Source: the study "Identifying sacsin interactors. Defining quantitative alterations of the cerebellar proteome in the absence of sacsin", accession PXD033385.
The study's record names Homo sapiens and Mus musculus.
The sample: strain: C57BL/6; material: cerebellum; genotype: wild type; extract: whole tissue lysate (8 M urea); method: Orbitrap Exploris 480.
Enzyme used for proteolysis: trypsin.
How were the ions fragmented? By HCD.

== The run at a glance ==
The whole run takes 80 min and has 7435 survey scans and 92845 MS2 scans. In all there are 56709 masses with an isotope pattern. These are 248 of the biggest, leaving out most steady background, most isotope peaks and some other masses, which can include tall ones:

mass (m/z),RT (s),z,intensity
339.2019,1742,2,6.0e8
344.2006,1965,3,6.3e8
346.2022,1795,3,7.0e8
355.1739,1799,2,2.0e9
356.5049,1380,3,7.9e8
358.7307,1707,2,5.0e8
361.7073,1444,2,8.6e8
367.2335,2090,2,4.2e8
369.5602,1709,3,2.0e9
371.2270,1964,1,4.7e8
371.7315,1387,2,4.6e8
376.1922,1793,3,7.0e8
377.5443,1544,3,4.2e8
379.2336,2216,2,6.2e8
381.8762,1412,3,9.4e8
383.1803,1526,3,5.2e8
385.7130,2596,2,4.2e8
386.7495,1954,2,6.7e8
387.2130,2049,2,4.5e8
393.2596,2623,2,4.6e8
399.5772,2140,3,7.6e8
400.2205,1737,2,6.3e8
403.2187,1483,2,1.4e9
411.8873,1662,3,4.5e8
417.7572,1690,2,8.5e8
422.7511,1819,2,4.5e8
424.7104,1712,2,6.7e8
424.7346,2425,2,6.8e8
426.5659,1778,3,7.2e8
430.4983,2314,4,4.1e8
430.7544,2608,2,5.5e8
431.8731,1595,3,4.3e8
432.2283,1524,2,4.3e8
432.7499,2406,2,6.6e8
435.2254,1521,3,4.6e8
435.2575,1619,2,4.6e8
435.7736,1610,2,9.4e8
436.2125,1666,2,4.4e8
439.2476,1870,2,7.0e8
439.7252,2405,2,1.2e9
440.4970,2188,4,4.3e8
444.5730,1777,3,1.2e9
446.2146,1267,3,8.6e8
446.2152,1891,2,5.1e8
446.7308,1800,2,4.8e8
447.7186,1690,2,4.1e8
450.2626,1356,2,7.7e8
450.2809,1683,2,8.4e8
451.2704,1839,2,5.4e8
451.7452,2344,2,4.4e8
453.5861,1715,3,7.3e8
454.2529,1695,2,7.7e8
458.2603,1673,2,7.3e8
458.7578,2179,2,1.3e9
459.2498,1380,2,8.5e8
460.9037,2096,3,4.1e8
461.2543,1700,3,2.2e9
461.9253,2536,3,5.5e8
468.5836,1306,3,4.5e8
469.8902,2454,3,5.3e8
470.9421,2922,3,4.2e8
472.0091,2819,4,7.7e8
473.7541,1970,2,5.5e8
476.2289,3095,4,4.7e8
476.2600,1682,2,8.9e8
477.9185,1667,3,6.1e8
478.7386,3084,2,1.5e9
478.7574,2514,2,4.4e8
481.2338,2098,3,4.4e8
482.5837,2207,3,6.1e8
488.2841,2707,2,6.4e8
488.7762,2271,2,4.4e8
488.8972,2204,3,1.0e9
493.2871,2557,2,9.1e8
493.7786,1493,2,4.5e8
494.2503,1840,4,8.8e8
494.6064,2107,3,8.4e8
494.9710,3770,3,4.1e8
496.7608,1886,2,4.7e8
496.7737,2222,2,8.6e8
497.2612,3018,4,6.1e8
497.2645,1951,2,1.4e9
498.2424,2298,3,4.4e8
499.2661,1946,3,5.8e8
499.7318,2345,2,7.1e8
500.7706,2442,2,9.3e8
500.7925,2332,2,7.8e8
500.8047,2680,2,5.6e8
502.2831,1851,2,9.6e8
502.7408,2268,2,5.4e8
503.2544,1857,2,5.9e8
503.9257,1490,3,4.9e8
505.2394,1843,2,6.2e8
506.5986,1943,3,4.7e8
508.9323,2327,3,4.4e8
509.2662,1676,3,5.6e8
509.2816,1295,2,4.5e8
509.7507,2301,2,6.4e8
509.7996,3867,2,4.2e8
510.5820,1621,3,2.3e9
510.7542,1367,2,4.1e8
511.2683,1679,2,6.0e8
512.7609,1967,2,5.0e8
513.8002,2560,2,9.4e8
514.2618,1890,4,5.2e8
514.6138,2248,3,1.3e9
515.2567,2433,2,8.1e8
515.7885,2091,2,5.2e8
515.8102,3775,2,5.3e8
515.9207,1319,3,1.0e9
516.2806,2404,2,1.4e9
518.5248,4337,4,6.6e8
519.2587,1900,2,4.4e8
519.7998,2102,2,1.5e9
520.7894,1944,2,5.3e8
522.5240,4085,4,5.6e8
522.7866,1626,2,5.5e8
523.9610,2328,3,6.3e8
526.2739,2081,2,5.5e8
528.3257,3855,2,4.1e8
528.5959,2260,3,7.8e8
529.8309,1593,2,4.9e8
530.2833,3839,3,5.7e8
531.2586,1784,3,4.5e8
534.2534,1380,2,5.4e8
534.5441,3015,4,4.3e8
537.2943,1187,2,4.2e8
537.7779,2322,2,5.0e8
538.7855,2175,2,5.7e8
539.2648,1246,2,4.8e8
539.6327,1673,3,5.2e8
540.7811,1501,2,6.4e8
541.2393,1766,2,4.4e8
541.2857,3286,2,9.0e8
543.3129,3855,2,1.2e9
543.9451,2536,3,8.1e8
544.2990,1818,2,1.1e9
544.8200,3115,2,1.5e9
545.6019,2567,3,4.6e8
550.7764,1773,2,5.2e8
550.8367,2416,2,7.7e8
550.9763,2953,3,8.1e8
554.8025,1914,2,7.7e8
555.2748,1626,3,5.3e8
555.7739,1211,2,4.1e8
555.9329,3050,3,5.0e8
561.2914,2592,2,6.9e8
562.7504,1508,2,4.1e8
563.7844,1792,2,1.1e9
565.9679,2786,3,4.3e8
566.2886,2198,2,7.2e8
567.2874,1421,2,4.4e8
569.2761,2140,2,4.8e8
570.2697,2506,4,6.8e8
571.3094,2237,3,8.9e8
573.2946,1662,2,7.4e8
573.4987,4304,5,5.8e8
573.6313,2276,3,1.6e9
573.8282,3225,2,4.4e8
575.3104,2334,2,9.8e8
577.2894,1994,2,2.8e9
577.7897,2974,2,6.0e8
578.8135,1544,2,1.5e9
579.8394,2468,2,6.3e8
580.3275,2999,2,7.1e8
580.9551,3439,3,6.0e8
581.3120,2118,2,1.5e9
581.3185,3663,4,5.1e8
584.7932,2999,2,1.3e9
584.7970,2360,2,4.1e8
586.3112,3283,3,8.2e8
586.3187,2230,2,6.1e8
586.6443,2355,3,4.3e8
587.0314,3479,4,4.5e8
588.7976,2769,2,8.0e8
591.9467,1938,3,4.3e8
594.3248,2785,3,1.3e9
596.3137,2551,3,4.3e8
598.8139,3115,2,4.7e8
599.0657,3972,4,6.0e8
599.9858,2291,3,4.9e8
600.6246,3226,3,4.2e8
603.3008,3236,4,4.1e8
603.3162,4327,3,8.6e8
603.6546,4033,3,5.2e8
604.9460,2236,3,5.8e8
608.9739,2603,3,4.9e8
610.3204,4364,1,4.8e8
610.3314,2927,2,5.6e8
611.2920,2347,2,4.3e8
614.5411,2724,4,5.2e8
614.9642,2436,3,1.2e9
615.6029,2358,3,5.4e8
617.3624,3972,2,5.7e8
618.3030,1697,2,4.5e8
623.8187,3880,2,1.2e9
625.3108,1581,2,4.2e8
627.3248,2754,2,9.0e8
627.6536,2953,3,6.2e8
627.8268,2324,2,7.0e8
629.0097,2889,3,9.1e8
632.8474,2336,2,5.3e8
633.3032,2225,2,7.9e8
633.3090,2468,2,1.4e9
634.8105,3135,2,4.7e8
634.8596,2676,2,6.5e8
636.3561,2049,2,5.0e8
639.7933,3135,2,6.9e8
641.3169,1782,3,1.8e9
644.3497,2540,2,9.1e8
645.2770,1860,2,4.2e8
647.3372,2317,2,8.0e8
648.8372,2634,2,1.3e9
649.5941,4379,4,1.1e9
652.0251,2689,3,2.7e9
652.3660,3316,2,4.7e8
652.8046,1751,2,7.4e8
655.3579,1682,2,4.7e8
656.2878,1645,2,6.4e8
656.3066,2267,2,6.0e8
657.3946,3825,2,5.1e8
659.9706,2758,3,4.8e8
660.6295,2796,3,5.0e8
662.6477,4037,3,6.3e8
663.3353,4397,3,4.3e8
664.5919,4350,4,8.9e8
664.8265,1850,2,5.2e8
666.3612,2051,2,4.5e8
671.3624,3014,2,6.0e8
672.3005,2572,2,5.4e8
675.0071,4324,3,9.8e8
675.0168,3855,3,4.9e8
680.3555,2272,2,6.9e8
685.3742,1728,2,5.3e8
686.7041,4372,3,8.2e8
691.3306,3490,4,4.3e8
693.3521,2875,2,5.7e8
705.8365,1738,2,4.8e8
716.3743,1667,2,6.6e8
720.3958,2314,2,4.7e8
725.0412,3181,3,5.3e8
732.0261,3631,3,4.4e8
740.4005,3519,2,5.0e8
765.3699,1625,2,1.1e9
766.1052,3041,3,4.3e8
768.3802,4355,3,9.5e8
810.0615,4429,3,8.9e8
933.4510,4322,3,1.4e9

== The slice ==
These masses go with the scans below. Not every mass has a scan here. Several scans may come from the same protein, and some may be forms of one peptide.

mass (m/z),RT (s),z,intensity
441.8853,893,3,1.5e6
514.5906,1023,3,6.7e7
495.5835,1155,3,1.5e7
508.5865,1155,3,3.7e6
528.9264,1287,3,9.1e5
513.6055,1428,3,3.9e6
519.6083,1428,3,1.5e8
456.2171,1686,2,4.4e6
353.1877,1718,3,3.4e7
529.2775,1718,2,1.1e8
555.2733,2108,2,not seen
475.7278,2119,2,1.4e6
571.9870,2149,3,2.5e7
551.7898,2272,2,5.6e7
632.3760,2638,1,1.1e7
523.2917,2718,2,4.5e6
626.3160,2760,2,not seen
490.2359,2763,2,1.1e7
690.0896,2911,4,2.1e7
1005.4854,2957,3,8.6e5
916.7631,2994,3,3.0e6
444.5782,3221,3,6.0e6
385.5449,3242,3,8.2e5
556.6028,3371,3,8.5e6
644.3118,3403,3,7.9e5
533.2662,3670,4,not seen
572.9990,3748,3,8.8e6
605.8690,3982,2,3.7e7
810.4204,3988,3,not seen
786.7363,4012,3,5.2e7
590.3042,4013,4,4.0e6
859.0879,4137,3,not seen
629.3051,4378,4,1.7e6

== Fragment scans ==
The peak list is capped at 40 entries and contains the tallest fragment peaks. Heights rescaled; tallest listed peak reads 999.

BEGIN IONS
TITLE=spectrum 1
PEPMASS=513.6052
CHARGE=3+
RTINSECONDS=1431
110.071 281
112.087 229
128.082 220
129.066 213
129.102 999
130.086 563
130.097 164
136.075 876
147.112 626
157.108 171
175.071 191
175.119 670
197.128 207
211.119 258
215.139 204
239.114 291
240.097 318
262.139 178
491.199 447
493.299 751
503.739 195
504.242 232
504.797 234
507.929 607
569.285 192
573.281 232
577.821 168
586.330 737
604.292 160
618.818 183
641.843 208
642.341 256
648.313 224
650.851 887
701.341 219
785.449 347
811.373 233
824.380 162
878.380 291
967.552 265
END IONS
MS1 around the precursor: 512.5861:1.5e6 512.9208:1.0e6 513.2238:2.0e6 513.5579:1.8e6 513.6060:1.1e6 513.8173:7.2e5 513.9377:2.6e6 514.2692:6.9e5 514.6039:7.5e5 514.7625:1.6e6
Fragment annotation:
  175.12 y1+ +R
  493.30 y8++
  586.33 y10++ +GE
  641.84 y11++ +E(-18.01)
  569.29 b10++
  618.82 b11++ +V
  157.11 y1-H2O+
  577.82 y10-NH3++
  239.11 b2-H2O+
  240.10 b2-NH3+
  503.74 b9-H2O++
  507.93 prec-NH3+++
  112.09 immonium R-NH3
  504.24 b9-H2O++ 13C
  642.34 y11++ 13C
Interpretation: QQE(-18.01)GESRLNLVQR
Estimated confidence: 85%
From: L-lactate dehydrogenase B chain (Ldhb, P16125) (or a close relative)

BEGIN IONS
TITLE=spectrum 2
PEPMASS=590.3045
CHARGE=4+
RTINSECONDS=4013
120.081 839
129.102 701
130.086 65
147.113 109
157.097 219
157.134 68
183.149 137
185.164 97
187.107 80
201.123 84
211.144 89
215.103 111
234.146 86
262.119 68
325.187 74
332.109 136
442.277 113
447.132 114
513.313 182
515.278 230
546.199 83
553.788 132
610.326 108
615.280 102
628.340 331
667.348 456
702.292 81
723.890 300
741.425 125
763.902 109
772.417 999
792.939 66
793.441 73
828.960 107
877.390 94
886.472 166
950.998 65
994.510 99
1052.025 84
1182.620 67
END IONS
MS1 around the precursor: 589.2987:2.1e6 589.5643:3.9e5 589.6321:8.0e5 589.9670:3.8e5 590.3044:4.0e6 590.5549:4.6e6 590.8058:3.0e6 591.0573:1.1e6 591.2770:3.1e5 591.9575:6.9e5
Fragment annotation:
  147.11 y1+ +K
  234.15 y2+ +S
  553.79 y9++
  610.33 y10++ +I
  667.35 y11++ +N
  723.89 y12++ +L
  772.42 y13++ +P
  515.28 y13+++
  828.96 y14++ +L
  886.47 y15++ +D
  951.00 y16++ +E
  994.51 y17++ +S
  1052.03 y18++ +D
  157.10 b2+ +GV
  702.29 b7+
  130.09 y1-NH3+
  763.90 y13-NH3++
  129.10 a2+
  183.15 int(LP-CO)
  187.11 int(VD-CO)
  201.12 int(IS)
  211.14 int(LP)
  215.10 int(VD)
  325.19 int(PLN)
  332.11 int(DSE)
Interpretation: GVVDSEDLPLNISREMLQQSK
Estimated confidence: 99%
From: Heat shock protein HSP 90-alpha (Hsp90aa1, P07901) (or a close relative)

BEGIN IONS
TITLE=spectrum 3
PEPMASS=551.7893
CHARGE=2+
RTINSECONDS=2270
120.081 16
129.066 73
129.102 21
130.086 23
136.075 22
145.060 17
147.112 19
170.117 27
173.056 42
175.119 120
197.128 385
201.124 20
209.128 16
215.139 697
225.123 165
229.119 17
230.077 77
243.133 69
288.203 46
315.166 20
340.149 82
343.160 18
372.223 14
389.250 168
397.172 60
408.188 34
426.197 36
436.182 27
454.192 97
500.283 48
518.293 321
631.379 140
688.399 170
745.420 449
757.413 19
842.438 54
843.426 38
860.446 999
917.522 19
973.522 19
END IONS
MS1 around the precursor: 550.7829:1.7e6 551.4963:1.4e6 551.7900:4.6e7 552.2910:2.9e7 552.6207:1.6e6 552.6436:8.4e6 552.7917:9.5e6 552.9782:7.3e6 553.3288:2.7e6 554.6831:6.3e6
Fragment annotation:
  175.12 y1+ +R
  288.20 y2+ +L
  389.25 y3+ +T
  518.29 y4+ +E
  631.38 y5+ +L
  688.40 y6+ +G
  745.42 y7+ +G
  860.45 y8+ +D
  973.52 y9+ +I
  243.13 b2+ +EI
  372.22 y3-NH3+
  500.28 y4-H2O+
  842.44 y8-H2O+
  843.43 y8-NH3+
  225.12 b2-H2O+
  340.15 b3-H2O+
  397.17 b4-H2O+
  454.19 b5-H2O+
  215.14 a2+
  145.06 int(DG-CO)
  173.06 int(DG)
  201.12 int(ID-CO)
  229.12 int(ID)
  230.08 int(DGG)
  343.16 int(IDGG)
Interpretation: EIDGGLETLR
Estimated confidence: 99%
From: Electron transfer flavoprotein subunit beta (Etfb, Q9DCW4)

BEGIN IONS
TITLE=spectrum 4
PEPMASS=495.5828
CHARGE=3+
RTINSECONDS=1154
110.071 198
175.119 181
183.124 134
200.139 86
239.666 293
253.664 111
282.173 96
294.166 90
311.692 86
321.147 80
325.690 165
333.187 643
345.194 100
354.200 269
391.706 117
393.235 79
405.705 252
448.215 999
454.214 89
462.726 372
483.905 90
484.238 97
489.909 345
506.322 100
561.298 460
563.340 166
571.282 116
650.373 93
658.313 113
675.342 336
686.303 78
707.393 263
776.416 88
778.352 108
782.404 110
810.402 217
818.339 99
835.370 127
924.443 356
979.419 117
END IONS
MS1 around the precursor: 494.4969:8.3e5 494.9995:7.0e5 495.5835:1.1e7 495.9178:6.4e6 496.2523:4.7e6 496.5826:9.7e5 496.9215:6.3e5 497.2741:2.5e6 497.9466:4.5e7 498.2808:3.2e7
Fragment annotation:
  175.12 y1+ +R
  333.19 y3+ +SA
  448.22 y4+ +D
  561.30 y5+ +L
  675.34 y6+ +N
  778.35 y7+ +C
  835.37 y8+ +G
  979.42 y10+ +GS
  294.17 b2+ +HR
  393.24 b3+ +V
  506.32 b4+ +I
  253.66 b4++
  563.34 b5+ +G
  282.17 b5++
  650.37 b6+ +S
  325.69 b6++
  707.39 b7+ +G
  354.20 b7++
  810.40 b8+ +C
  405.71 b8++
  924.44 b9+ +N
  462.73 b9++
  658.31 y6-NH3+
  818.34 y8-NH3+
  345.19 b7-H2O++
  454.21 b9-NH3++
  782.40 a8+
  489.91 prec-NH3+++
  110.07 immonium H
Interpretation: HRVIGSGCNLDSAR
Estimated confidence: 99%
From: L-lactate dehydrogenase B chain (Ldhb, P16125)

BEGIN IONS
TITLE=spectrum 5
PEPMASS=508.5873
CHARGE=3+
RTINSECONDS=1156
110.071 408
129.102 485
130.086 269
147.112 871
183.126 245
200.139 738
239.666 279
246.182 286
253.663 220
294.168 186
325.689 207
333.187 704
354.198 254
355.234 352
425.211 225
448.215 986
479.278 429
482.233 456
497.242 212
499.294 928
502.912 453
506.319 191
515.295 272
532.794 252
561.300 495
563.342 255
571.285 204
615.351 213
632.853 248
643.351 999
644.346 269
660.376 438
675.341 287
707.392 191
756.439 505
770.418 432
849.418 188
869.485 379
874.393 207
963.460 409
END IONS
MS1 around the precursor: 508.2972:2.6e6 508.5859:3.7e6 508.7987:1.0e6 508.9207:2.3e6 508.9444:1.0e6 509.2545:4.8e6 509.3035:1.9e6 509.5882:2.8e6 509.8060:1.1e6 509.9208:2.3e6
Fragment annotation: nothing assigned
Interpretation: unknown

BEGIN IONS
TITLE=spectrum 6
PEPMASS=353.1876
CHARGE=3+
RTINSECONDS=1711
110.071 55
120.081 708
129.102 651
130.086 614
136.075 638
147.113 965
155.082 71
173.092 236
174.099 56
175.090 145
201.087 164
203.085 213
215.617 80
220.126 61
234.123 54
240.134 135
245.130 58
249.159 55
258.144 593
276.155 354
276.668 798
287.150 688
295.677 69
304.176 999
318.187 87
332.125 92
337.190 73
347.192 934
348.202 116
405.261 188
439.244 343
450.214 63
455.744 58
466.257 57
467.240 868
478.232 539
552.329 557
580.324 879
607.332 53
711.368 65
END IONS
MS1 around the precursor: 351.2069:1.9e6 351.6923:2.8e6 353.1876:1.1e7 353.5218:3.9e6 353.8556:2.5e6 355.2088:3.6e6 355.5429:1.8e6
Fragment annotation:
  147.11 y1+ +K
  276.16 y2+ +E
  347.19 y3+ +A
  174.10 y3++
  478.23 y4+ +M
  455.74 y7++ +RYL
  304.18 b2+ +FR
  467.24 b3+ +Y
  234.12 b3++
  580.32 b4+ +L
  711.37 b5+ +M
  129.10 y1-H2O+
  130.09 y1-NH3+
  258.14 y2-H2O+
  287.15 b2-NH3+
  450.21 b3-NH3+
  439.24 a3+
  552.33 a4+
  173.09 int(AE-CO)
  175.09 int(MA-CO)
  201.09 int(AE)
  203.09 int(MA)
  245.13 int(LM)
  332.13 int(MAE)
  120.08 immonium F
  136.08 immonium Y
Interpretation: FRYLMAEK
Estimated confidence: 99%
From: L-lactate dehydrogenase B chain (Ldhb, P16125)

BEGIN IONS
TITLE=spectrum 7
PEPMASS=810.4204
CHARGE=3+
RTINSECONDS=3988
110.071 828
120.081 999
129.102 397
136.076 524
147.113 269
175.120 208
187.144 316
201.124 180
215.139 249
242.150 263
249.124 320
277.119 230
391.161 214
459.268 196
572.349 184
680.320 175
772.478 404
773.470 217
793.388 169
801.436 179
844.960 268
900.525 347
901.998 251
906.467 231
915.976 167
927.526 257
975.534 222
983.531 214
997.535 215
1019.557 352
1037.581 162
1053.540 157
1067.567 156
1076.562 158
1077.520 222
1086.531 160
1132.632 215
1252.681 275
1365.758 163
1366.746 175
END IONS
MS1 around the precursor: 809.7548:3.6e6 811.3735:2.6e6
Fragment annotation:
  147.11 y1+ +K
  975.53 y8+
  915.98 y16++
  242.15 b2+ +LQ
  129.10 y1-H2O+
Interpretation: LQQTQAQVDEVVDIMRVN(+0.98)VDK
Estimated confidence: 35%
Competing matches: LQQTQAQVDEVVDIMRVNVDK as its M+1 isotope [15%]
From: Vesicle-associated membrane protein 2 (Vamp2, P63044), if the peptide is right

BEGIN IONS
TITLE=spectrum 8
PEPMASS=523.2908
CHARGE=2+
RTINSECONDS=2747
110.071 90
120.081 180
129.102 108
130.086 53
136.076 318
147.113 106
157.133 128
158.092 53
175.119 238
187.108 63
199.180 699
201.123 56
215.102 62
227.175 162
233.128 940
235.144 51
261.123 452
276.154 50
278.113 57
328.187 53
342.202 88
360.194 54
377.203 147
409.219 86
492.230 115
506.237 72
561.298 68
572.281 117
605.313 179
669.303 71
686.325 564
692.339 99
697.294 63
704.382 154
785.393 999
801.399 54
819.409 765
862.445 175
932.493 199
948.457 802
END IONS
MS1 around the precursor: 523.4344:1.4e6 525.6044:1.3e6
Fragment annotation:
  147.11 y1+ +K
  276.15 y2+ +E
  377.20 y3+ +T
  492.23 y4+ +D
  605.31 y5+ +L
  704.38 y6+ +V
  819.41 y7+ +D
  932.49 y8+ +L
  227.18 b2+ +LL
  342.20 b3+ +D
  129.10 y1-H2O+
  130.09 y1-NH3+
  801.40 y7-H2O+
  199.18 a2+
  328.19 int(LDV)
Interpretation: LLDVLDTEK
Estimated confidence: 99%
From: Coiled-coil domain-containing protein 91 (Ccdc91, Q9D8L5)

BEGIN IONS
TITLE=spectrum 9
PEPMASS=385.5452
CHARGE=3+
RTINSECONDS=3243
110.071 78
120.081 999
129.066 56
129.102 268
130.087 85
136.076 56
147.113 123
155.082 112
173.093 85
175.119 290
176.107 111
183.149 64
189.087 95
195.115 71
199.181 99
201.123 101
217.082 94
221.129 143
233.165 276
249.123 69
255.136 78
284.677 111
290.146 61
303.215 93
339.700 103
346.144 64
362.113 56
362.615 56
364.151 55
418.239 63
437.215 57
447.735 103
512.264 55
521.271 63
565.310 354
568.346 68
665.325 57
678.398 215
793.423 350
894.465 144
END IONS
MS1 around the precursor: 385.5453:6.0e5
Fragment annotation:
  147.11 y1+ +K
  303.22 y2+ +R
  418.24 y3+ +D
  565.31 y4+ +F
  678.40 y5+ +L
  339.70 y5++
  793.42 y6+ +D
  894.47 y7+ +T
  447.74 y7++
  521.27 y8++ +F
  129.10 y1-H2O+
  130.09 y1-NH3+
  512.26 y8-H2O++
  233.17 a2+
  189.09 int(TD-CO)
  217.08 int(TD)
  221.13 int(FT-CO)
  249.12 int(FT)
  364.15 int(FTD)
  120.08 immonium F
Interpretation: LFTDLFDRK
Estimated confidence: 99%
From: Casein kinase I isoform gamma-3 (Csnk1g3, Q8C4X2)

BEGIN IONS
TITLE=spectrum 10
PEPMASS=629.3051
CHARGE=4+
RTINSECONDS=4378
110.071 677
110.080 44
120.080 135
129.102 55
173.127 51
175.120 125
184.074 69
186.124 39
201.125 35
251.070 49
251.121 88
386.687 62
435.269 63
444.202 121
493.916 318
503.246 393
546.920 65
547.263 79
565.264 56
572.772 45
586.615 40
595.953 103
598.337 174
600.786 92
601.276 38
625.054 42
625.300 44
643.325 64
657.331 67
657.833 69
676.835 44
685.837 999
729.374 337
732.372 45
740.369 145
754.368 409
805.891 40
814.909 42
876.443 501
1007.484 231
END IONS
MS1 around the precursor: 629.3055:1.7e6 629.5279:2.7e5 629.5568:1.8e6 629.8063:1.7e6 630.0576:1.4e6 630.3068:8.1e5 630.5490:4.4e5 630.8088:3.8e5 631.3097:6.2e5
Fragment annotation:
  175.12 y1+ +R
  435.27 y3+ +FL
  598.34 y4+ +Y
  729.37 y5+ +M
  876.44 y6+ +F
  1007.48 y7+ +M
  572.77 y8++ +H
  601.28 y9++ +G
  657.83 y10++ +L
  251.12 b4++
  657.33 b5+ +R
  386.69 b6++ +D
  444.20 b7++ +D
  565.26 b9++ +LE
  600.79 b10++ +A
  685.84 b12++ +LG
  754.37 b13++ +H
  503.25 b13+++
  546.92 b14+++ +M
  595.95 b15+++ +F
  805.89 y13-NH3++
  676.84 b12-H2O++
  625.05 prec-NH3++++
  110.07 immonium H
  120.08 immonium F
  625.30 prec-NH3++++ 13C
Interpretation: EQSRRDDLEALGHMFMYFLR
Estimated confidence: 99%
From: Casein kinase I isoform gamma-3 (Csnk1g3, Q8C4X2) (or a close relative)

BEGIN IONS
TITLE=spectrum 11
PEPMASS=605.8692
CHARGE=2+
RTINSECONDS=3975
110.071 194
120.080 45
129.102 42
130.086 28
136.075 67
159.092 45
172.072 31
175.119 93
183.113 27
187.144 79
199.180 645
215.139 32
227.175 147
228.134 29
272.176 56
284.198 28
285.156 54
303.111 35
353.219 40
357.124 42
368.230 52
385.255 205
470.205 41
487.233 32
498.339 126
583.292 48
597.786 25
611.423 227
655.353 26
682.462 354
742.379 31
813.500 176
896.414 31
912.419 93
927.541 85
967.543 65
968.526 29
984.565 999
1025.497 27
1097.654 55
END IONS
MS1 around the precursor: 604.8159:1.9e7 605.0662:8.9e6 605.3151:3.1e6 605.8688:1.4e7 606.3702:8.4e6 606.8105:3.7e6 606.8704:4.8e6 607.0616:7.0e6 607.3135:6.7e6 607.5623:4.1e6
Fragment annotation:
  175.12 y1+ +R
  385.26 y3+ +PL
  498.34 y4+ +L
  611.42 y5+ +L
  682.46 y6+ +A
  813.50 y7+ +M
  927.54 y8+ +N
  984.57 y9+ +G
  1097.65 y10+ +I
  227.18 b2+ +LI
  284.20 b3+ +G
  368.23 y3-NH3+
  967.54 y9-NH3+
  583.29 b6-NH3+
  199.18 a2+
  172.07 int(GN)
  285.16 int(IGN)
  303.11 int(GNM)
Interpretation: LIGNMALLPLR
Estimated confidence: 65%
Competing matches: LIGNMALLPIR [30%]
From: Actin-related protein 2/3 complex subunit 3 (Arpc3, Q9JM76)

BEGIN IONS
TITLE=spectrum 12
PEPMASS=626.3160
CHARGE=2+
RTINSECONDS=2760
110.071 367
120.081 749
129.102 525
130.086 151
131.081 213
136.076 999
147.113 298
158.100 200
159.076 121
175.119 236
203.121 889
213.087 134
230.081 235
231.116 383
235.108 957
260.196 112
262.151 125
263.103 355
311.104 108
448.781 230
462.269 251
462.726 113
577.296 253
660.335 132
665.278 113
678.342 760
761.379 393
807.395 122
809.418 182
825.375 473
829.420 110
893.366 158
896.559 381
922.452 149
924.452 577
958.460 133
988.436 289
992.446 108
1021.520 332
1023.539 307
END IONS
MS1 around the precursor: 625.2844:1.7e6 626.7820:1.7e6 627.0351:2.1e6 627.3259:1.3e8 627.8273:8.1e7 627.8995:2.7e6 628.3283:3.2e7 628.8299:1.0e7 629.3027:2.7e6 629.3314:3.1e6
Fragment annotation: nothing assigned
Interpretation: unidentified

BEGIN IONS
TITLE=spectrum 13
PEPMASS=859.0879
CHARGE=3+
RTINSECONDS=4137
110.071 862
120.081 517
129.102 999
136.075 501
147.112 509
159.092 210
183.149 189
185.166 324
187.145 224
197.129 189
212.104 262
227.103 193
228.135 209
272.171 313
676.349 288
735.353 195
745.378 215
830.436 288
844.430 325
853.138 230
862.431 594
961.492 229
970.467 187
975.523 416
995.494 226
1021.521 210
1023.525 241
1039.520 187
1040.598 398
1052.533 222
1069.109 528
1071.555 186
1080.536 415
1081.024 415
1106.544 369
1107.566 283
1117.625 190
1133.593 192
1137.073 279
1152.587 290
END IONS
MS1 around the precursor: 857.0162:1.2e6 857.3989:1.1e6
Fragment annotation:
  147.11 y1+ +K
  676.35 y6+
  862.43 y7+ +W
  975.52 y8+ +I
  1106.54 y9+ +M
  1080.54 y19++
  1137.07 y20++ +L
  844.43 b8+
  735.35 b14++
  129.10 y1-H2O+
  1052.53 b10-H2O+
  159.09 immonium W
Interpretation: SSQLNSARPEGDNIMIWAEEVTK
Estimated confidence: 90%
From: Isoform 2 of Endophilin-B1 (Sh3glb1, Q9JK48-2)

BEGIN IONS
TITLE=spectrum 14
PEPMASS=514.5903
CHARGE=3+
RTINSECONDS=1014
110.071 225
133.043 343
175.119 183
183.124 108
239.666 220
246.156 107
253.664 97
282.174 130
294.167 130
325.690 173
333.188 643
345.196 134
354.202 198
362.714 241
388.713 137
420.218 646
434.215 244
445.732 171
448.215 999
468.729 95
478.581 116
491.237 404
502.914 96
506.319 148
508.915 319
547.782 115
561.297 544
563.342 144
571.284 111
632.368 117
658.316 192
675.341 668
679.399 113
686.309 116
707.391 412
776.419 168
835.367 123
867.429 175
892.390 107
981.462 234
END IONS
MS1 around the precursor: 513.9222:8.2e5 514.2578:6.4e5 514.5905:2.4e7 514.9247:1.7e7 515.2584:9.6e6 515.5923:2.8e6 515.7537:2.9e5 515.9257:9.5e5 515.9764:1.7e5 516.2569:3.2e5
Relative to scan 4, the neutral mass is about 57.02 Da heavier. Recurring here: scan 4's b6++, b7+, b7++, y1+, y3+, y4+, y5+ and y6+. Shifted by that mass, divided by the ion's charge: that scan's b8+ to 867.43, b8++ to 434.22, b9+ to 981.46, b9++ to 491.24, y7+ to 835.37.
Fragment annotation:
  175.12 y1+ +R
  246.16 y2+ +A
  333.19 y3+ +S
  448.22 y4+ +D
  561.30 y5+ +L
  675.34 y6+ +N
  835.37 y7+ +C(+57.02)
  892.39 y8+ +G
  294.17 b2+ +HR
  506.32 b4+ +VI
  253.66 b4++
  563.34 b5+ +G
  282.17 b5++
  325.69 b6++ +S
  707.39 b7+ +G
  354.20 b7++
  867.43 b8+ +C(+57.02)
  434.22 b8++
  981.46 b9+ +N
  491.24 b9++
  547.78 b10++ +L
  658.32 y6-NH3+
  345.20 b7-H2O++
  679.40 a7+
  508.92 prec-NH3+++
  110.07 immonium H
  133.04 immonium C(cam)
Interpretation: HRVIGSGC(+57.02)NLDSAR
Estimated confidence: 99%
From: L-lactate dehydrogenase B chain (Ldhb, P16125)

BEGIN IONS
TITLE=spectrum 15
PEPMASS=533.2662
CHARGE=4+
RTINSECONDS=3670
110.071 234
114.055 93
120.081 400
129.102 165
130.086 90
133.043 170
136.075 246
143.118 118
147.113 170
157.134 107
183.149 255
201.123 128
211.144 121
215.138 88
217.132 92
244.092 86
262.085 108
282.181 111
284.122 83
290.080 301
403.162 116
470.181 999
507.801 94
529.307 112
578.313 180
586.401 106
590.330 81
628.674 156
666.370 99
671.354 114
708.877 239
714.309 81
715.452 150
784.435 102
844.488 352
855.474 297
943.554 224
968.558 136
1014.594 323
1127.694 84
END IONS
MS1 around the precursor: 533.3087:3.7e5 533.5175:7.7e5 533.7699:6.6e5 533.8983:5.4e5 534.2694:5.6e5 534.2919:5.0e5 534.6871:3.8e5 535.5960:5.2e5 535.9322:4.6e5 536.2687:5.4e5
Fragment annotation:
  147.11 y1+ +K
  586.40 y5+
  715.45 y6+ +E
  844.49 y7+ +E
  943.55 y8+ +V
  1014.59 y9+ +A
  507.80 y9++
  1127.69 y10+ +I
  708.88 y12++ +C(+57.02)E
  470.18 b4+
  284.12 b5++ +P
  714.31 b6+ +F
  129.10 y1-H2O+
  130.09 y1-NH3+
  262.09 int(C(+57.02)E-CO)
  290.08 int(C(+57.02)E)
  403.16 int(C(+57.02)EI)
  110.07 immonium H
  120.08 immonium F
  133.04 immonium C(cam)
Interpretation: HSMNPFC(+57.02)EIAVEEAVRLK
Estimated confidence: 99%
From: Electron transfer flavoprotein subunit beta (Etfb, Q9DCW4)

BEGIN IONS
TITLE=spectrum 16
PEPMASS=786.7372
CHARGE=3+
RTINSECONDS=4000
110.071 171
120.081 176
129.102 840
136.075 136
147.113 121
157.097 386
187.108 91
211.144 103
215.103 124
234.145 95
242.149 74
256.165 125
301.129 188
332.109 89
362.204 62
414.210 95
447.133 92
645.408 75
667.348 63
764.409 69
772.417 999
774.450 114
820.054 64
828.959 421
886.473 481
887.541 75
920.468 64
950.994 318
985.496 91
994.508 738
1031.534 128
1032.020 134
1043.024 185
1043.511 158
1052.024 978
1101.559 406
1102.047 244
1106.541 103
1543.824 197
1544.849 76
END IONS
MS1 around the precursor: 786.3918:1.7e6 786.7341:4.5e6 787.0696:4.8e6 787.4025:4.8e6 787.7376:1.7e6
Same neutral mass as scan 2, at another charge and at about the same time. Recurring here: that scan's y2+, y11++, y13++, y14++, y15++, y16++, y17++ and y18++.
Fragment annotation:
  147.11 y1+ +K
  234.15 y2+ +S
  362.20 y3+ +Q
  667.35 y11++
  1543.82 y13+ +PL
  772.42 y13++
  828.96 y14++ +L
  886.47 y15++ +D
  950.99 y16++ +E
  994.51 y17++ +S
  1052.02 y18++ +D
  1101.56 y19++ +V
  157.10 b2+ +GV
  256.17 b3+ +V
  985.50 y17-H2O++
  1043.02 y18-H2O++
  1043.51 y18-NH3++
  129.10 a2+
  187.11 int(VD-CO)
  211.14 int(LP)
  215.10 int(VD)
  242.15 int(LQ)
  332.11 int(DSE)
  447.13 int(DSED)
Interpretation: GVVDSEDLPLNISREMLQQSK
Estimated confidence: 99%
From: Heat shock protein HSP 90-alpha (Hsp90aa1, P07901) (or a close relative)

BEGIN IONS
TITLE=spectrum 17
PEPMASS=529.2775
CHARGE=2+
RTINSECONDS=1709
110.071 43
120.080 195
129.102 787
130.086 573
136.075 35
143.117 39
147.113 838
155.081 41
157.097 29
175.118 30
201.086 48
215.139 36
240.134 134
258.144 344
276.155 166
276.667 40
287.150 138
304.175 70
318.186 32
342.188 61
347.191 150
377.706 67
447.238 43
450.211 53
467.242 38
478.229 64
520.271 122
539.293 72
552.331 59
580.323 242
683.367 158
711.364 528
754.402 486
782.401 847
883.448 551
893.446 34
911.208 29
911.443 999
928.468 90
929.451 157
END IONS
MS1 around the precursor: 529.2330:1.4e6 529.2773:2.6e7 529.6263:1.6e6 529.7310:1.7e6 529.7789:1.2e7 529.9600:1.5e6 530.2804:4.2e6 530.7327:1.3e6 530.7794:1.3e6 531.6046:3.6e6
The same neutral mass as scan 6, in a different charge state and at about the same time. The peaks in common include scan 6's b2+, b3+, b4+, b5+, y1+, y2+, y3+ and y4+.
Fragment annotation:
  147.11 y1+ +K
  276.16 y2+ +E
  347.19 y3+ +A
  478.23 y4+ +M
  304.18 b2+ +FR
  467.24 b3+ +Y
  580.32 b4+ +L
  711.36 b5+ +M
  782.40 b6+ +A
  911.44 b7+ +E
  129.10 y1-H2O+
  130.09 y1-NH3+
  258.14 y2-H2O+
  287.15 b2-NH3+
  450.21 b3-NH3+
  552.33 a4+
  683.37 a5+
  754.40 a6+
  883.45 a7+
  520.27 prec-H2O++
  201.09 int(AE)
  120.08 immonium F
  136.08 immonium Y
Interpretation: FRYLMAEK
Estimated confidence: 99%
From: L-lactate dehydrogenase B chain (Ldhb, P16125)

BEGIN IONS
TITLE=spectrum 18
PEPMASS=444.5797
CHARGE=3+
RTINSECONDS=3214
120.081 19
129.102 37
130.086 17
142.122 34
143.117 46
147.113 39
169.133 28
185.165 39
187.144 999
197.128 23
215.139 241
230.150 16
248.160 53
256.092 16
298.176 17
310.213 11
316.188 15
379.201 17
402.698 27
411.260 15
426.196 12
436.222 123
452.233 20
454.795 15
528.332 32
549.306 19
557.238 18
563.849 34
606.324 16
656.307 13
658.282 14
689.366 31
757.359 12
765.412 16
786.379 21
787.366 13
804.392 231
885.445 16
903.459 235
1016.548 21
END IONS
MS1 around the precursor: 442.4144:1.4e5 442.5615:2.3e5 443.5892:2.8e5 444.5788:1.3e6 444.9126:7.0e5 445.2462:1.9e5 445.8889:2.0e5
Fragment annotation:
  147.11 y1+ +K
  248.16 y2+ +T
  379.20 y3+ +M
  436.22 y4+ +G
  549.31 y5+ +I
  606.32 y6+ +G
  689.37 y7+ +T(-18.01)
  804.39 y8+ +D
  402.70 y8++
  903.46 y9+ +V
  452.23 y9++
  1016.55 y10+ +I
  215.14 b2+ +TL
  316.19 b3+ +T
  129.10 y1-H2O+
  130.09 y1-NH3+
  230.15 y2-H2O+
  786.38 y8-H2O+
  787.37 y8-NH3+
  885.45 y9-H2O+
  197.13 b2-H2O+
  298.18 b3-H2O+
  411.26 b4-H2O+
  765.41 b8-H2O+
  187.14 a2+
  256.09 int(DT(-18.01)G)
Interpretation: TLTIVDT(-18.01)GIGMTK
Estimated confidence: 40%
Competing matches: TLTLVDT(-18.01)GIGMTK [40%]
From: Heat shock protein HSP 90-alpha (Hsp90aa1, P07901) (or a close relative)

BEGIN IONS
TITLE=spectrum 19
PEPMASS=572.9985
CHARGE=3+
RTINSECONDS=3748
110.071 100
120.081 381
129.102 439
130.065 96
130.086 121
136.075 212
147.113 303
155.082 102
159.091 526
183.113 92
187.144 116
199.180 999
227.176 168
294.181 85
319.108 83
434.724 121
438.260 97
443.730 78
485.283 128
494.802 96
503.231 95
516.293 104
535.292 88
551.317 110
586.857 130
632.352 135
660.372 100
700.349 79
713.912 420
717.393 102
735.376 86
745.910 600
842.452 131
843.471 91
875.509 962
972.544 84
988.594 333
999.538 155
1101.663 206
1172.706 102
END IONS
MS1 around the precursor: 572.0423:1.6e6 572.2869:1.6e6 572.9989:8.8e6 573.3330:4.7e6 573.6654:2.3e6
Fragment annotation:
  147.11 y1+ +K
  294.18 y2+ +F
  875.51 y7+
  438.26 y7++
  988.59 y8+ +L
  494.80 y8++
  1101.66 y9+ +L
  1172.71 y10+ +A
  586.86 y10++
  660.37 y11++ +M(+15.99)
  717.39 y12++ +N
  745.91 y13++ +G
  227.18 b2+ +LI
  129.10 y1-H2O+
  130.09 y1-NH3+
  713.91 y13-CH4SO++
  199.18 a2+
  319.11 int(GNM(+15.99))
  485.28 int(LRSQ)
  120.08 immonium F
Interpretation: LIGNM(+15.99)ALLPLRSQFK
Estimated confidence: 65%
Competing matches: LIGNM(+15.99)ALLPIRSQFK [30%]
From: Actin-related protein 2/3 complex subunit 3 (Arpc3, Q9JM76)

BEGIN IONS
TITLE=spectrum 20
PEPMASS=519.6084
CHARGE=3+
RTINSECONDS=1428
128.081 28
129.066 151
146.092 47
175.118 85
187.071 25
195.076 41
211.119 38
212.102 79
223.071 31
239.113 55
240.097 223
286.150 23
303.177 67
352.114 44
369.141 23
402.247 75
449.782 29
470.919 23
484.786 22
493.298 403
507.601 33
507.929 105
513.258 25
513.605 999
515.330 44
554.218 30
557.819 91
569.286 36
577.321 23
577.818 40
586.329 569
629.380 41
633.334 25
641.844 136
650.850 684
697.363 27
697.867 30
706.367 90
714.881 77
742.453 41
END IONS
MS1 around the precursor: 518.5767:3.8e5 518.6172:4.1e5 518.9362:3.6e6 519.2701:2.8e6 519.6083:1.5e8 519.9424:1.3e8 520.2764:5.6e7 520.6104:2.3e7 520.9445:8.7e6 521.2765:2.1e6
Against scan 1, the neutral mass is about 18.01 Da heavier. Shared peaks include scan 1's y1+, y8++ and y10++. Shifted by that mass, divided by the ion's charge: scan 1's y11++ to 650.85.
Fragment annotation:
  175.12 y1+ +R
  303.18 y2+ +Q
  402.25 y3+ +V
  515.33 y4+ +L
  742.45 y6+ +LN
  449.78 y7++ +R
  493.30 y8++ +S
  557.82 y9++ +E
  586.33 y10++ +G
  650.85 y11++ +E
  714.88 y12++ +Q
  286.15 y2-NH3+
  484.79 y8-NH3++
  577.32 y10-H2O++
  577.82 y10-NH3++
  641.84 y11-H2O++
  706.37 y12-NH3++
  239.11 b2-H2O+
  240.10 b2-NH3+
  369.14 b3-NH3+
  554.22 b5-H2O+
  569.29 b10-H2O++
  513.61 prec-H2O+++
  187.07 int(EG)
Interpretation: QQEGESRLNLVQR
Estimated confidence: 99%
From: L-lactate dehydrogenase B chain (Ldhb, P16125) (or a close relative)

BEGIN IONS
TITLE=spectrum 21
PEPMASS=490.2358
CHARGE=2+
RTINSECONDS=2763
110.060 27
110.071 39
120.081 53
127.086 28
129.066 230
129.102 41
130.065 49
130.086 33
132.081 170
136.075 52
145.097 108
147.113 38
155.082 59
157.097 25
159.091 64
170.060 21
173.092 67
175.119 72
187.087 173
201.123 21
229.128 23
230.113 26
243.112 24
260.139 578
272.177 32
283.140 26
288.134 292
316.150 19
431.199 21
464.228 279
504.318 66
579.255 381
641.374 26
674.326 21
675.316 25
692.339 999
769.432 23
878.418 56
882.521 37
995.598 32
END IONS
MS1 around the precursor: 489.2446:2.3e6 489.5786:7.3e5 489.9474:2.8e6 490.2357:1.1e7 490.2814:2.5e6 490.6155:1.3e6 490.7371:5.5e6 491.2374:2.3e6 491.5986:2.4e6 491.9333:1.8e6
Fragment annotation:
  175.12 y1+ +R
  464.23 y4+ +SMA
  579.26 y5+ +D
  692.34 y6+ +L
  878.42 y7+ +W
  288.13 b2+ +TW
  229.13 y2-NH3+
  674.33 y6-H2O+
  675.32 y6-NH3+
  431.20 y7-NH3++
  260.14 a2+
  316.15 int(LDS)
  159.09 immonium W
Interpretation: TWLDSMAR
Estimated confidence: 99%
From: Dedicator of cytokinesis protein 9 (Dock9, Q8BIK4)

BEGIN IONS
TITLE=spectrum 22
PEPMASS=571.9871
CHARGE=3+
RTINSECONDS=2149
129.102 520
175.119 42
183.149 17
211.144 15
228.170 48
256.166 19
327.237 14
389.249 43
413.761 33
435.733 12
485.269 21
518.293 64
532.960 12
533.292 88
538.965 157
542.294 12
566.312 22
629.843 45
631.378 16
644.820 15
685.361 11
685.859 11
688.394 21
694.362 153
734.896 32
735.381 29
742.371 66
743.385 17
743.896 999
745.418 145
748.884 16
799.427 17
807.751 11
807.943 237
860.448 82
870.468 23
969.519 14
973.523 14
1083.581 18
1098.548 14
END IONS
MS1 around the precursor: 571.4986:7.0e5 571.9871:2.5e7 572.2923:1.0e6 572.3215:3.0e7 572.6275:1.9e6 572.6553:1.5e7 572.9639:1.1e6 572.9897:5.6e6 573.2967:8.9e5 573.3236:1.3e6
Compared with scan 3, the neutral mass is about 611.38 Da heavier. Recurring here: scan 3's y1+, y3+, y4+, y5+, y6+, y7+, y8+ and y9+.
Fragment annotation:
  175.12 y1+ +R
  389.25 y3+ +TL
  518.29 y4+ +E
  631.38 y5+ +L
  688.39 y6+ +G
  745.42 y7+ +G
  860.45 y8+ +D
  973.52 y9+ +I
  629.84 y11++ +RE
  694.36 y12++ +E
  743.90 y13++ +V
  807.94 y14++ +K
  538.97 y14+++
  228.17 b2+ +VK
  327.24 b3+ +V
  969.52 b8+
  485.27 b8++
  1083.58 b10+ +GG
  542.29 b10++
  685.36 y12-H2O++
  685.86 y12-NH3++
  734.90 y13-H2O++
  735.38 y13-NH3++
  799.43 y14-NH3++
  211.14 b2-NH3+
  533.29 b10-H2O++
  566.31 prec-NH3+++
Interpretation: VKVEREIDGGLETLR
Estimated confidence: 99%
From: Electron transfer flavoprotein subunit beta (Etfb, Q9DCW4)

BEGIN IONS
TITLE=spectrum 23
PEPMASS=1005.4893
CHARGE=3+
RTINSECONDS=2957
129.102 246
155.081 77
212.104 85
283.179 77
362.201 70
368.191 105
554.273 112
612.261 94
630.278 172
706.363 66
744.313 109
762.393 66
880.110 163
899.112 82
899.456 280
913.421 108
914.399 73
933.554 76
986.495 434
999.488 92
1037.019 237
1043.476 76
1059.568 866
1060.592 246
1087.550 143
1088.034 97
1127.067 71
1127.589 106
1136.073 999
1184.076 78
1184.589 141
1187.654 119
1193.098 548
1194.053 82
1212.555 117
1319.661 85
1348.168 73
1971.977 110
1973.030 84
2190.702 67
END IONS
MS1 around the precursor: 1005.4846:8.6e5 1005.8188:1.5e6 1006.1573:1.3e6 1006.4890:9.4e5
Fragment annotation:
  362.20 y3+ +QSK
  762.39 y7+
  1059.57 y10+ +PSL
  1187.65 y11+ +K
  1971.98 y18+
  986.50 y18++
  1037.02 y19++ +T
  1087.55 y20++ +T
  1136.07 y21++ +P
  1193.10 y22++ +N
  1319.66 y25++ +PGV
  1348.17 y26++ +G
  899.11 y26+++
  630.28 b7+
  744.31 b8+ +N
  1043.48 b11+ +PTT
  129.10 y1-H2O+
  1127.07 y21-H2O++
  1184.08 y22-H2O++
  1184.59 y22-NH3++
  612.26 b7-H2O+
  999.49 prec-H2O+++
  155.08 int(GP)
  212.10 int(NP)
  368.19 int(PGVN)
Interpretation: GMMGPGVNPTTPESDENLKPSLSAEIQSK
Estimated confidence: 90%
From: Rho guanine nucleotide exchange factor 33 (Arhgef33, Q8BW86)

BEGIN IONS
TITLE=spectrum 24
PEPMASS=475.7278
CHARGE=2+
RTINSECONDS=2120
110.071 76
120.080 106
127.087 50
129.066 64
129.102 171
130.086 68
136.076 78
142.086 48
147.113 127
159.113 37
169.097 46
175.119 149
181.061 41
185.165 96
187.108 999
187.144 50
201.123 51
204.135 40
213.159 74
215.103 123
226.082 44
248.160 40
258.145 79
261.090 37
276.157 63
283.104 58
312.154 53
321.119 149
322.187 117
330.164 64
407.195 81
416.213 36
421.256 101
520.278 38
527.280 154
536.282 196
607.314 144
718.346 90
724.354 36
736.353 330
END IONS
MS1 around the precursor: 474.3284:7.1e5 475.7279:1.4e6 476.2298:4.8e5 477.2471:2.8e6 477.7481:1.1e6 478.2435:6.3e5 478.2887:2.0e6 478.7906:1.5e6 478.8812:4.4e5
Fragment annotation:
  147.11 y1+ +K
  276.16 y2+ +E
  407.20 y3+ +M
  520.28 y4+ +L
  607.31 y5+ +S
  736.35 y6+ +E
  215.10 b2+ +DV
  129.10 y1-H2O+
  130.09 y1-NH3+
  258.15 y2-H2O+
  718.35 y6-H2O+
  187.11 a2+
  201.12 int(SL)
  261.09 int(ME)
  312.15 int(ESL-H2O)
  330.16 int(ESL)
Interpretation: DVESLMEK
Estimated confidence: 99%
From: Coiled-coil domain-containing protein 91 (Ccdc91, Q9D8L5)

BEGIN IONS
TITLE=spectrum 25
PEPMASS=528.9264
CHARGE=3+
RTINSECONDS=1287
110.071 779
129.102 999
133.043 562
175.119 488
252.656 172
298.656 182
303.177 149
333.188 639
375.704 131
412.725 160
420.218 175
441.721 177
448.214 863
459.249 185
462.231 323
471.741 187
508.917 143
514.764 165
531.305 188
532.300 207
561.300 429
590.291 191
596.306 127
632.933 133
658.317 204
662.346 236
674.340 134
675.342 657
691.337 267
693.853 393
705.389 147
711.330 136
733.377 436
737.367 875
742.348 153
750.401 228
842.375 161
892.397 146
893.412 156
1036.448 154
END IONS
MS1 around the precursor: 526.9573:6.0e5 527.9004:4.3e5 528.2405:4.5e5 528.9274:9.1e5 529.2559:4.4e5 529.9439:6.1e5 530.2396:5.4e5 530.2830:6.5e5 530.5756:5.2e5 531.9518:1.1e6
Compared with scan 14, this peptide measures about 43.01 Da heavier. The peaks in common include that scan's y1+, y3+, y4+, y5+, y6+ and y8+. Moved by the same mass, divided by the ion's charge: scan 14's b7+ to 750.40, b7++ to 375.70.
Fragment annotation:
  175.12 y1+ +R
  333.19 y3+ +SA
  448.21 y4+ +D
  561.30 y5+ +L
  675.34 y6+ +N
  892.40 y8+ +GC(+57.02)
  1036.45 y10+ +GS
  750.40 b7+
  375.70 b7++
  658.32 y6-NH3+
  693.85 y13-H2O++
  532.30 b4-NH3+
  733.38 b7-NH3+
  893.41 b8-NH3+
  110.07 immonium H
  133.04 immonium C(cam)
Interpretation: (+43.01)-HRVIGSGC(+57.02)NLDSAR
Estimated confidence: 75%
From: L-lactate dehydrogenase B chain (Ldhb, P16125), if the peptide is right

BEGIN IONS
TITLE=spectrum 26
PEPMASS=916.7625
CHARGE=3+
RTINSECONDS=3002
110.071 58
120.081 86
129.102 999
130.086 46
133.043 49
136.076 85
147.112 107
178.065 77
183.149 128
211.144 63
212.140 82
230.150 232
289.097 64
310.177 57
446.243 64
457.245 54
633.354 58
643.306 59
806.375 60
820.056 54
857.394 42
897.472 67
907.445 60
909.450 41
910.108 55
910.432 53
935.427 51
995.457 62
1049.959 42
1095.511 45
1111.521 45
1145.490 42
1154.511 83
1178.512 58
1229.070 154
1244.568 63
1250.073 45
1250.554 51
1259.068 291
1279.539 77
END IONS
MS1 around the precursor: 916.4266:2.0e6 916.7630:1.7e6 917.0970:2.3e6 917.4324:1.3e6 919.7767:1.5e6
Fragment annotation:
  147.11 y1+ +K
  310.18 y2+ +Y
  457.25 y3+ +F
  643.31 y5+ +GE
  806.38 y6+ +Y
  935.43 y7+ +E
  1178.51 y9+ +NE
  1279.54 y10+ +T
  995.46 y16++
  230.15 b2+ +TK
  907.45 b15++
  129.10 y1-H2O+
  130.09 y1-NH3+
  212.14 b2-H2O+
  120.08 immonium F
  136.08 immonium Y
Interpretation: TKPIW(+31.99)TRNPDDITNEEYGEFYK
Estimated confidence: 35%
From: Heat shock protein HSP 90-alpha (Hsp90aa1, P07901), if the peptide is right

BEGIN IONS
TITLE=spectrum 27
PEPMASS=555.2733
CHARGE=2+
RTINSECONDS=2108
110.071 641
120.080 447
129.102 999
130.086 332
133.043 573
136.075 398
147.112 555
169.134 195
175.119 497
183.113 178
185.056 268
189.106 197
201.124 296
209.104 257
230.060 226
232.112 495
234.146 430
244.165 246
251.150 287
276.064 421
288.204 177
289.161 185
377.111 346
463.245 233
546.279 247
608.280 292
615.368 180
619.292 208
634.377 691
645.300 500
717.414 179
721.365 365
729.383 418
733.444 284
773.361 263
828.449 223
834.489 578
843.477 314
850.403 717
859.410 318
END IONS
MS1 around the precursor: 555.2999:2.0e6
Fragment annotation:
  147.11 y1+ +K
  234.15 y2+ +S
  634.38 y6+
  733.44 y7+ +V
  834.49 y8+ +T
  276.06 b2+ +C(+57.02)D
  377.11 b3+ +T
  129.10 y1-H2O+
  130.09 y1-NH3+
  133.04 a1+
Interpretation: C(+57.02)DTVSSLISK
Estimated confidence: 90%
From: Integrin beta-8 (Itgb8, Q0VBD0)

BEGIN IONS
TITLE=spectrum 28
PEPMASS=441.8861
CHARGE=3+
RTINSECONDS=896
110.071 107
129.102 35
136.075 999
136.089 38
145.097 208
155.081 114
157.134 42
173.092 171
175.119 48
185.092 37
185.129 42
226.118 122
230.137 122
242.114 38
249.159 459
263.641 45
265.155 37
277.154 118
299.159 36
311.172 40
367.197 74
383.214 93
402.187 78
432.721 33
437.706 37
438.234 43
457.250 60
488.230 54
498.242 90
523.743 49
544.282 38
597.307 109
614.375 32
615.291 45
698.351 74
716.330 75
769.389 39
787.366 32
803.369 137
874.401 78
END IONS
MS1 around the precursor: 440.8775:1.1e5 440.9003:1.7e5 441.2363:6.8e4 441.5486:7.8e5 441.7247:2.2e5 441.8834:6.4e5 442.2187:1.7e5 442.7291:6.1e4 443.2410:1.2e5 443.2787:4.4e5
Fragment annotation:
  175.12 y1+ +R
  383.21 y3+ +HA
  488.23 y8++
  523.74 y9++ +A
  277.15 b2+ +YI
  249.16 a2+
  157.13 int(IA-CO)
  185.13 int(IA)
  110.07 immonium H
  136.08 immonium Y
Interpretation: YIARTGMM(+15.99)HAR as its M+1 isotope
Estimated confidence: 20%
Competing matches: YIARTGM(+15.99)MHAR as its M+1 isotope [15%]
From: Dedicator of cytokinesis protein 9 (Dock9, Q8BIK4), if the peptide is right

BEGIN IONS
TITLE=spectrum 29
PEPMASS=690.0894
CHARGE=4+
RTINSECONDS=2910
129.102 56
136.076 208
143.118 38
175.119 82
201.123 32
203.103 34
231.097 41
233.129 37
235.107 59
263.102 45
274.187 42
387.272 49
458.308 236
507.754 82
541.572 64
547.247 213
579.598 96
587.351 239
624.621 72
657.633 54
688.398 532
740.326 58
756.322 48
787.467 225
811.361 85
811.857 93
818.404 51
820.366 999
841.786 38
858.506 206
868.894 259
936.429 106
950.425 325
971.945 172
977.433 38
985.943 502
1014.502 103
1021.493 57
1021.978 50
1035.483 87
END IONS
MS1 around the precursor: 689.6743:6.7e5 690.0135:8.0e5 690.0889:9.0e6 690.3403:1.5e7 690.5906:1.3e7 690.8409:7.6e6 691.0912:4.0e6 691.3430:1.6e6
Fragment annotation: nothing assigned
Interpretation: unknown

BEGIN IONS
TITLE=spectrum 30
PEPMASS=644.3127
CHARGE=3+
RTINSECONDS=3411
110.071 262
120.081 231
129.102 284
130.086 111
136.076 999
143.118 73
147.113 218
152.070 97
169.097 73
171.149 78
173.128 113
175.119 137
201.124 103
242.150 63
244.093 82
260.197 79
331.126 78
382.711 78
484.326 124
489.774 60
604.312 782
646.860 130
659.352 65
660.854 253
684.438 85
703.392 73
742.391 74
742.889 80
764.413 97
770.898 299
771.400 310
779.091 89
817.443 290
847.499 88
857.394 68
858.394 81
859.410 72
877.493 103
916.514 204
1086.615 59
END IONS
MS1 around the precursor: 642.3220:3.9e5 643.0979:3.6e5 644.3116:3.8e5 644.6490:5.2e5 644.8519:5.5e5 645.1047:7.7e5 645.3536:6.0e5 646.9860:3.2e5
Fragment annotation: nothing assigned
Interpretation: no peptide assigned

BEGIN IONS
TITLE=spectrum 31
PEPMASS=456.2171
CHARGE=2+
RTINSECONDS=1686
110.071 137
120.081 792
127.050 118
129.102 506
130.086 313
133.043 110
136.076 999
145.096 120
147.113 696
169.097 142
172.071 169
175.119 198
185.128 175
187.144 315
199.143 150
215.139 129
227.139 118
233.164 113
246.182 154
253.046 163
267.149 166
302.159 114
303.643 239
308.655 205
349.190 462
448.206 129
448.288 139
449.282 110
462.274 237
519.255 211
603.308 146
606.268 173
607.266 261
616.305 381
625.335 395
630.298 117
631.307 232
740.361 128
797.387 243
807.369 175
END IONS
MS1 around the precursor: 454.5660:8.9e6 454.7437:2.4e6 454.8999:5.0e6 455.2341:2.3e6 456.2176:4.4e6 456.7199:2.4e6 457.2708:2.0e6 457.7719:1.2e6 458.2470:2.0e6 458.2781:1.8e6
Fragment annotation:
  147.11 y1+ +K
  246.18 y2+ +V
  349.19 y3+ +C
  462.27 y4+ +L
  625.34 y5+ +Y
  740.36 y6+ +D
  797.39 y7+ +G
  172.07 b2+ +NG
  129.10 y1-H2O+
  130.09 y1-NH3+
  136.08 immonium Y
Interpretation: NGDYLCVK
Estimated confidence: 99%
From: Eukaryotic translation initiation factor 3 subunit B (Eif3b, Q8JZQ9)

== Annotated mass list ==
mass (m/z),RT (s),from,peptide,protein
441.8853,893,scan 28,YIARTGMM(+15.99)HAR as its M+1 isotope (only a guess),"Dock9, if the peptide is right"
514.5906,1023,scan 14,HRVIGSGC(+57.02)NLDSAR,Ldhb
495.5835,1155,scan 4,HRVIGSGCNLDSAR,Ldhb
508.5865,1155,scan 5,unknown,-
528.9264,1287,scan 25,(+43.01)-HRVIGSGC(+57.02)NLDSAR (uncertain),"Ldhb, if the peptide is right"
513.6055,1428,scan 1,QQE(-18.01)GESRLNLVQR,Ldhb (or a close relative)
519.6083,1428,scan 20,QQEGESRLNLVQR,Ldhb (or a close relative)
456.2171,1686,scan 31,NGDYLCVK,Eif3b
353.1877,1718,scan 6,FRYLMAEK,Ldhb
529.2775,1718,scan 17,FRYLMAEK,Ldhb
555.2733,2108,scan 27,C(+57.02)DTVSSLISK,Itgb8
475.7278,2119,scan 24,DVESLMEK,Ccdc91
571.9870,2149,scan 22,VKVEREIDGGLETLR,Etfb
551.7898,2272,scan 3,EIDGGLETLR,Etfb
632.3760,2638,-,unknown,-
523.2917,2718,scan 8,LLDVLDTEK,Ccdc91
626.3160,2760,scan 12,unknown,-
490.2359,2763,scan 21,TWLDSMAR,Dock9
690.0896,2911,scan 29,unknown,-
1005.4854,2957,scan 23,GMMGPGVNPTTPESDENLKPSLSAEIQSK,Arhgef33
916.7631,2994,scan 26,TKPIW(+31.99)TRNPDDITNEEYGEFYK (only a guess),"Hsp90aa1, if the peptide is right"
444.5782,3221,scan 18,TLTIVDT(-18.01)GIGMTK (I or L uncertain),Hsp90aa1 (or a close relative)
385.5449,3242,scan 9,LFTDLFDRK,Csnk1g3
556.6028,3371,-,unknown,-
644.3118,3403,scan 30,unknown,-
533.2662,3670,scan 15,HSMNPFC(+57.02)EIAVEEAVRLK,Etfb
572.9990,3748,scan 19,LIGNM(+15.99)ALLPLRSQFK (I or L uncertain),Arpc3
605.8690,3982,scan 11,LIGNMALLPLR (I or L uncertain),Arpc3
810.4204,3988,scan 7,LQQTQAQVDEVVDIMRVN(+0.98)VDK (only a guess),"Vamp2, if the peptide is right"
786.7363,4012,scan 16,GVVDSEDLPLNISREMLQQSK,Hsp90aa1 (or a close relative)
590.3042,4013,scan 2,GVVDSEDLPLNISREMLQQSK,Hsp90aa1 (or a close relative)
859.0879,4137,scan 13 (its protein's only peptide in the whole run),SSQLNSARPEGDNIMIWAEEVTK,Sh3glb1 (rests on one peptide)
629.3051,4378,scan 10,EQSRRDDLEALGHMFMYFLR,Csnk1g3 (or a close relative)

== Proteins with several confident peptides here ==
- Scans 1, 4, 6, 14, 17 and 20: 3 peptides of L-lactate dehydrogenase B chain (Ldhb, P16125). These scans cover residues 101-113 and 157-178 of its 334 residues. 1 of the peptides could also come from a close relative. Scan 25 may belong here too.
- Scans 2, 16 and 18: 2 peptides of Heat shock protein HSP 90-alpha (Hsp90aa1, P07901). These scans cover residues 88-100 and 388-408 of its 733 residues. Each could also come from a close relative. Scan 26 may belong here too.
- Scans 3, 15 and 22: 3 peptides of Electron transfer flavoprotein subunit beta (Etfb, Q9DCW4). These scans cover residues 36-53 and 160-174 of its 255 residues.
- Scans 8 and 24: 2 peptides of Coiled-coil domain-containing protein 91 (Ccdc91, Q9D8L5). These scans cover residues 159-166 and 259-267 of its 442 residues.
- Scans 9 and 10: 2 peptides of Casein kinase I isoform gamma-3 (Csnk1g3, Q8C4X2). These scans cover residues 225-244 and 308-316 of its 424 residues. 1 of the peptides could also come from a close relative.
- Scans 11 and 19: 2 peptides of Actin-related protein 2/3 complex subunit 3 (Arpc3, Q9JM76). These scans cover residues 15-29 of its 178 residues.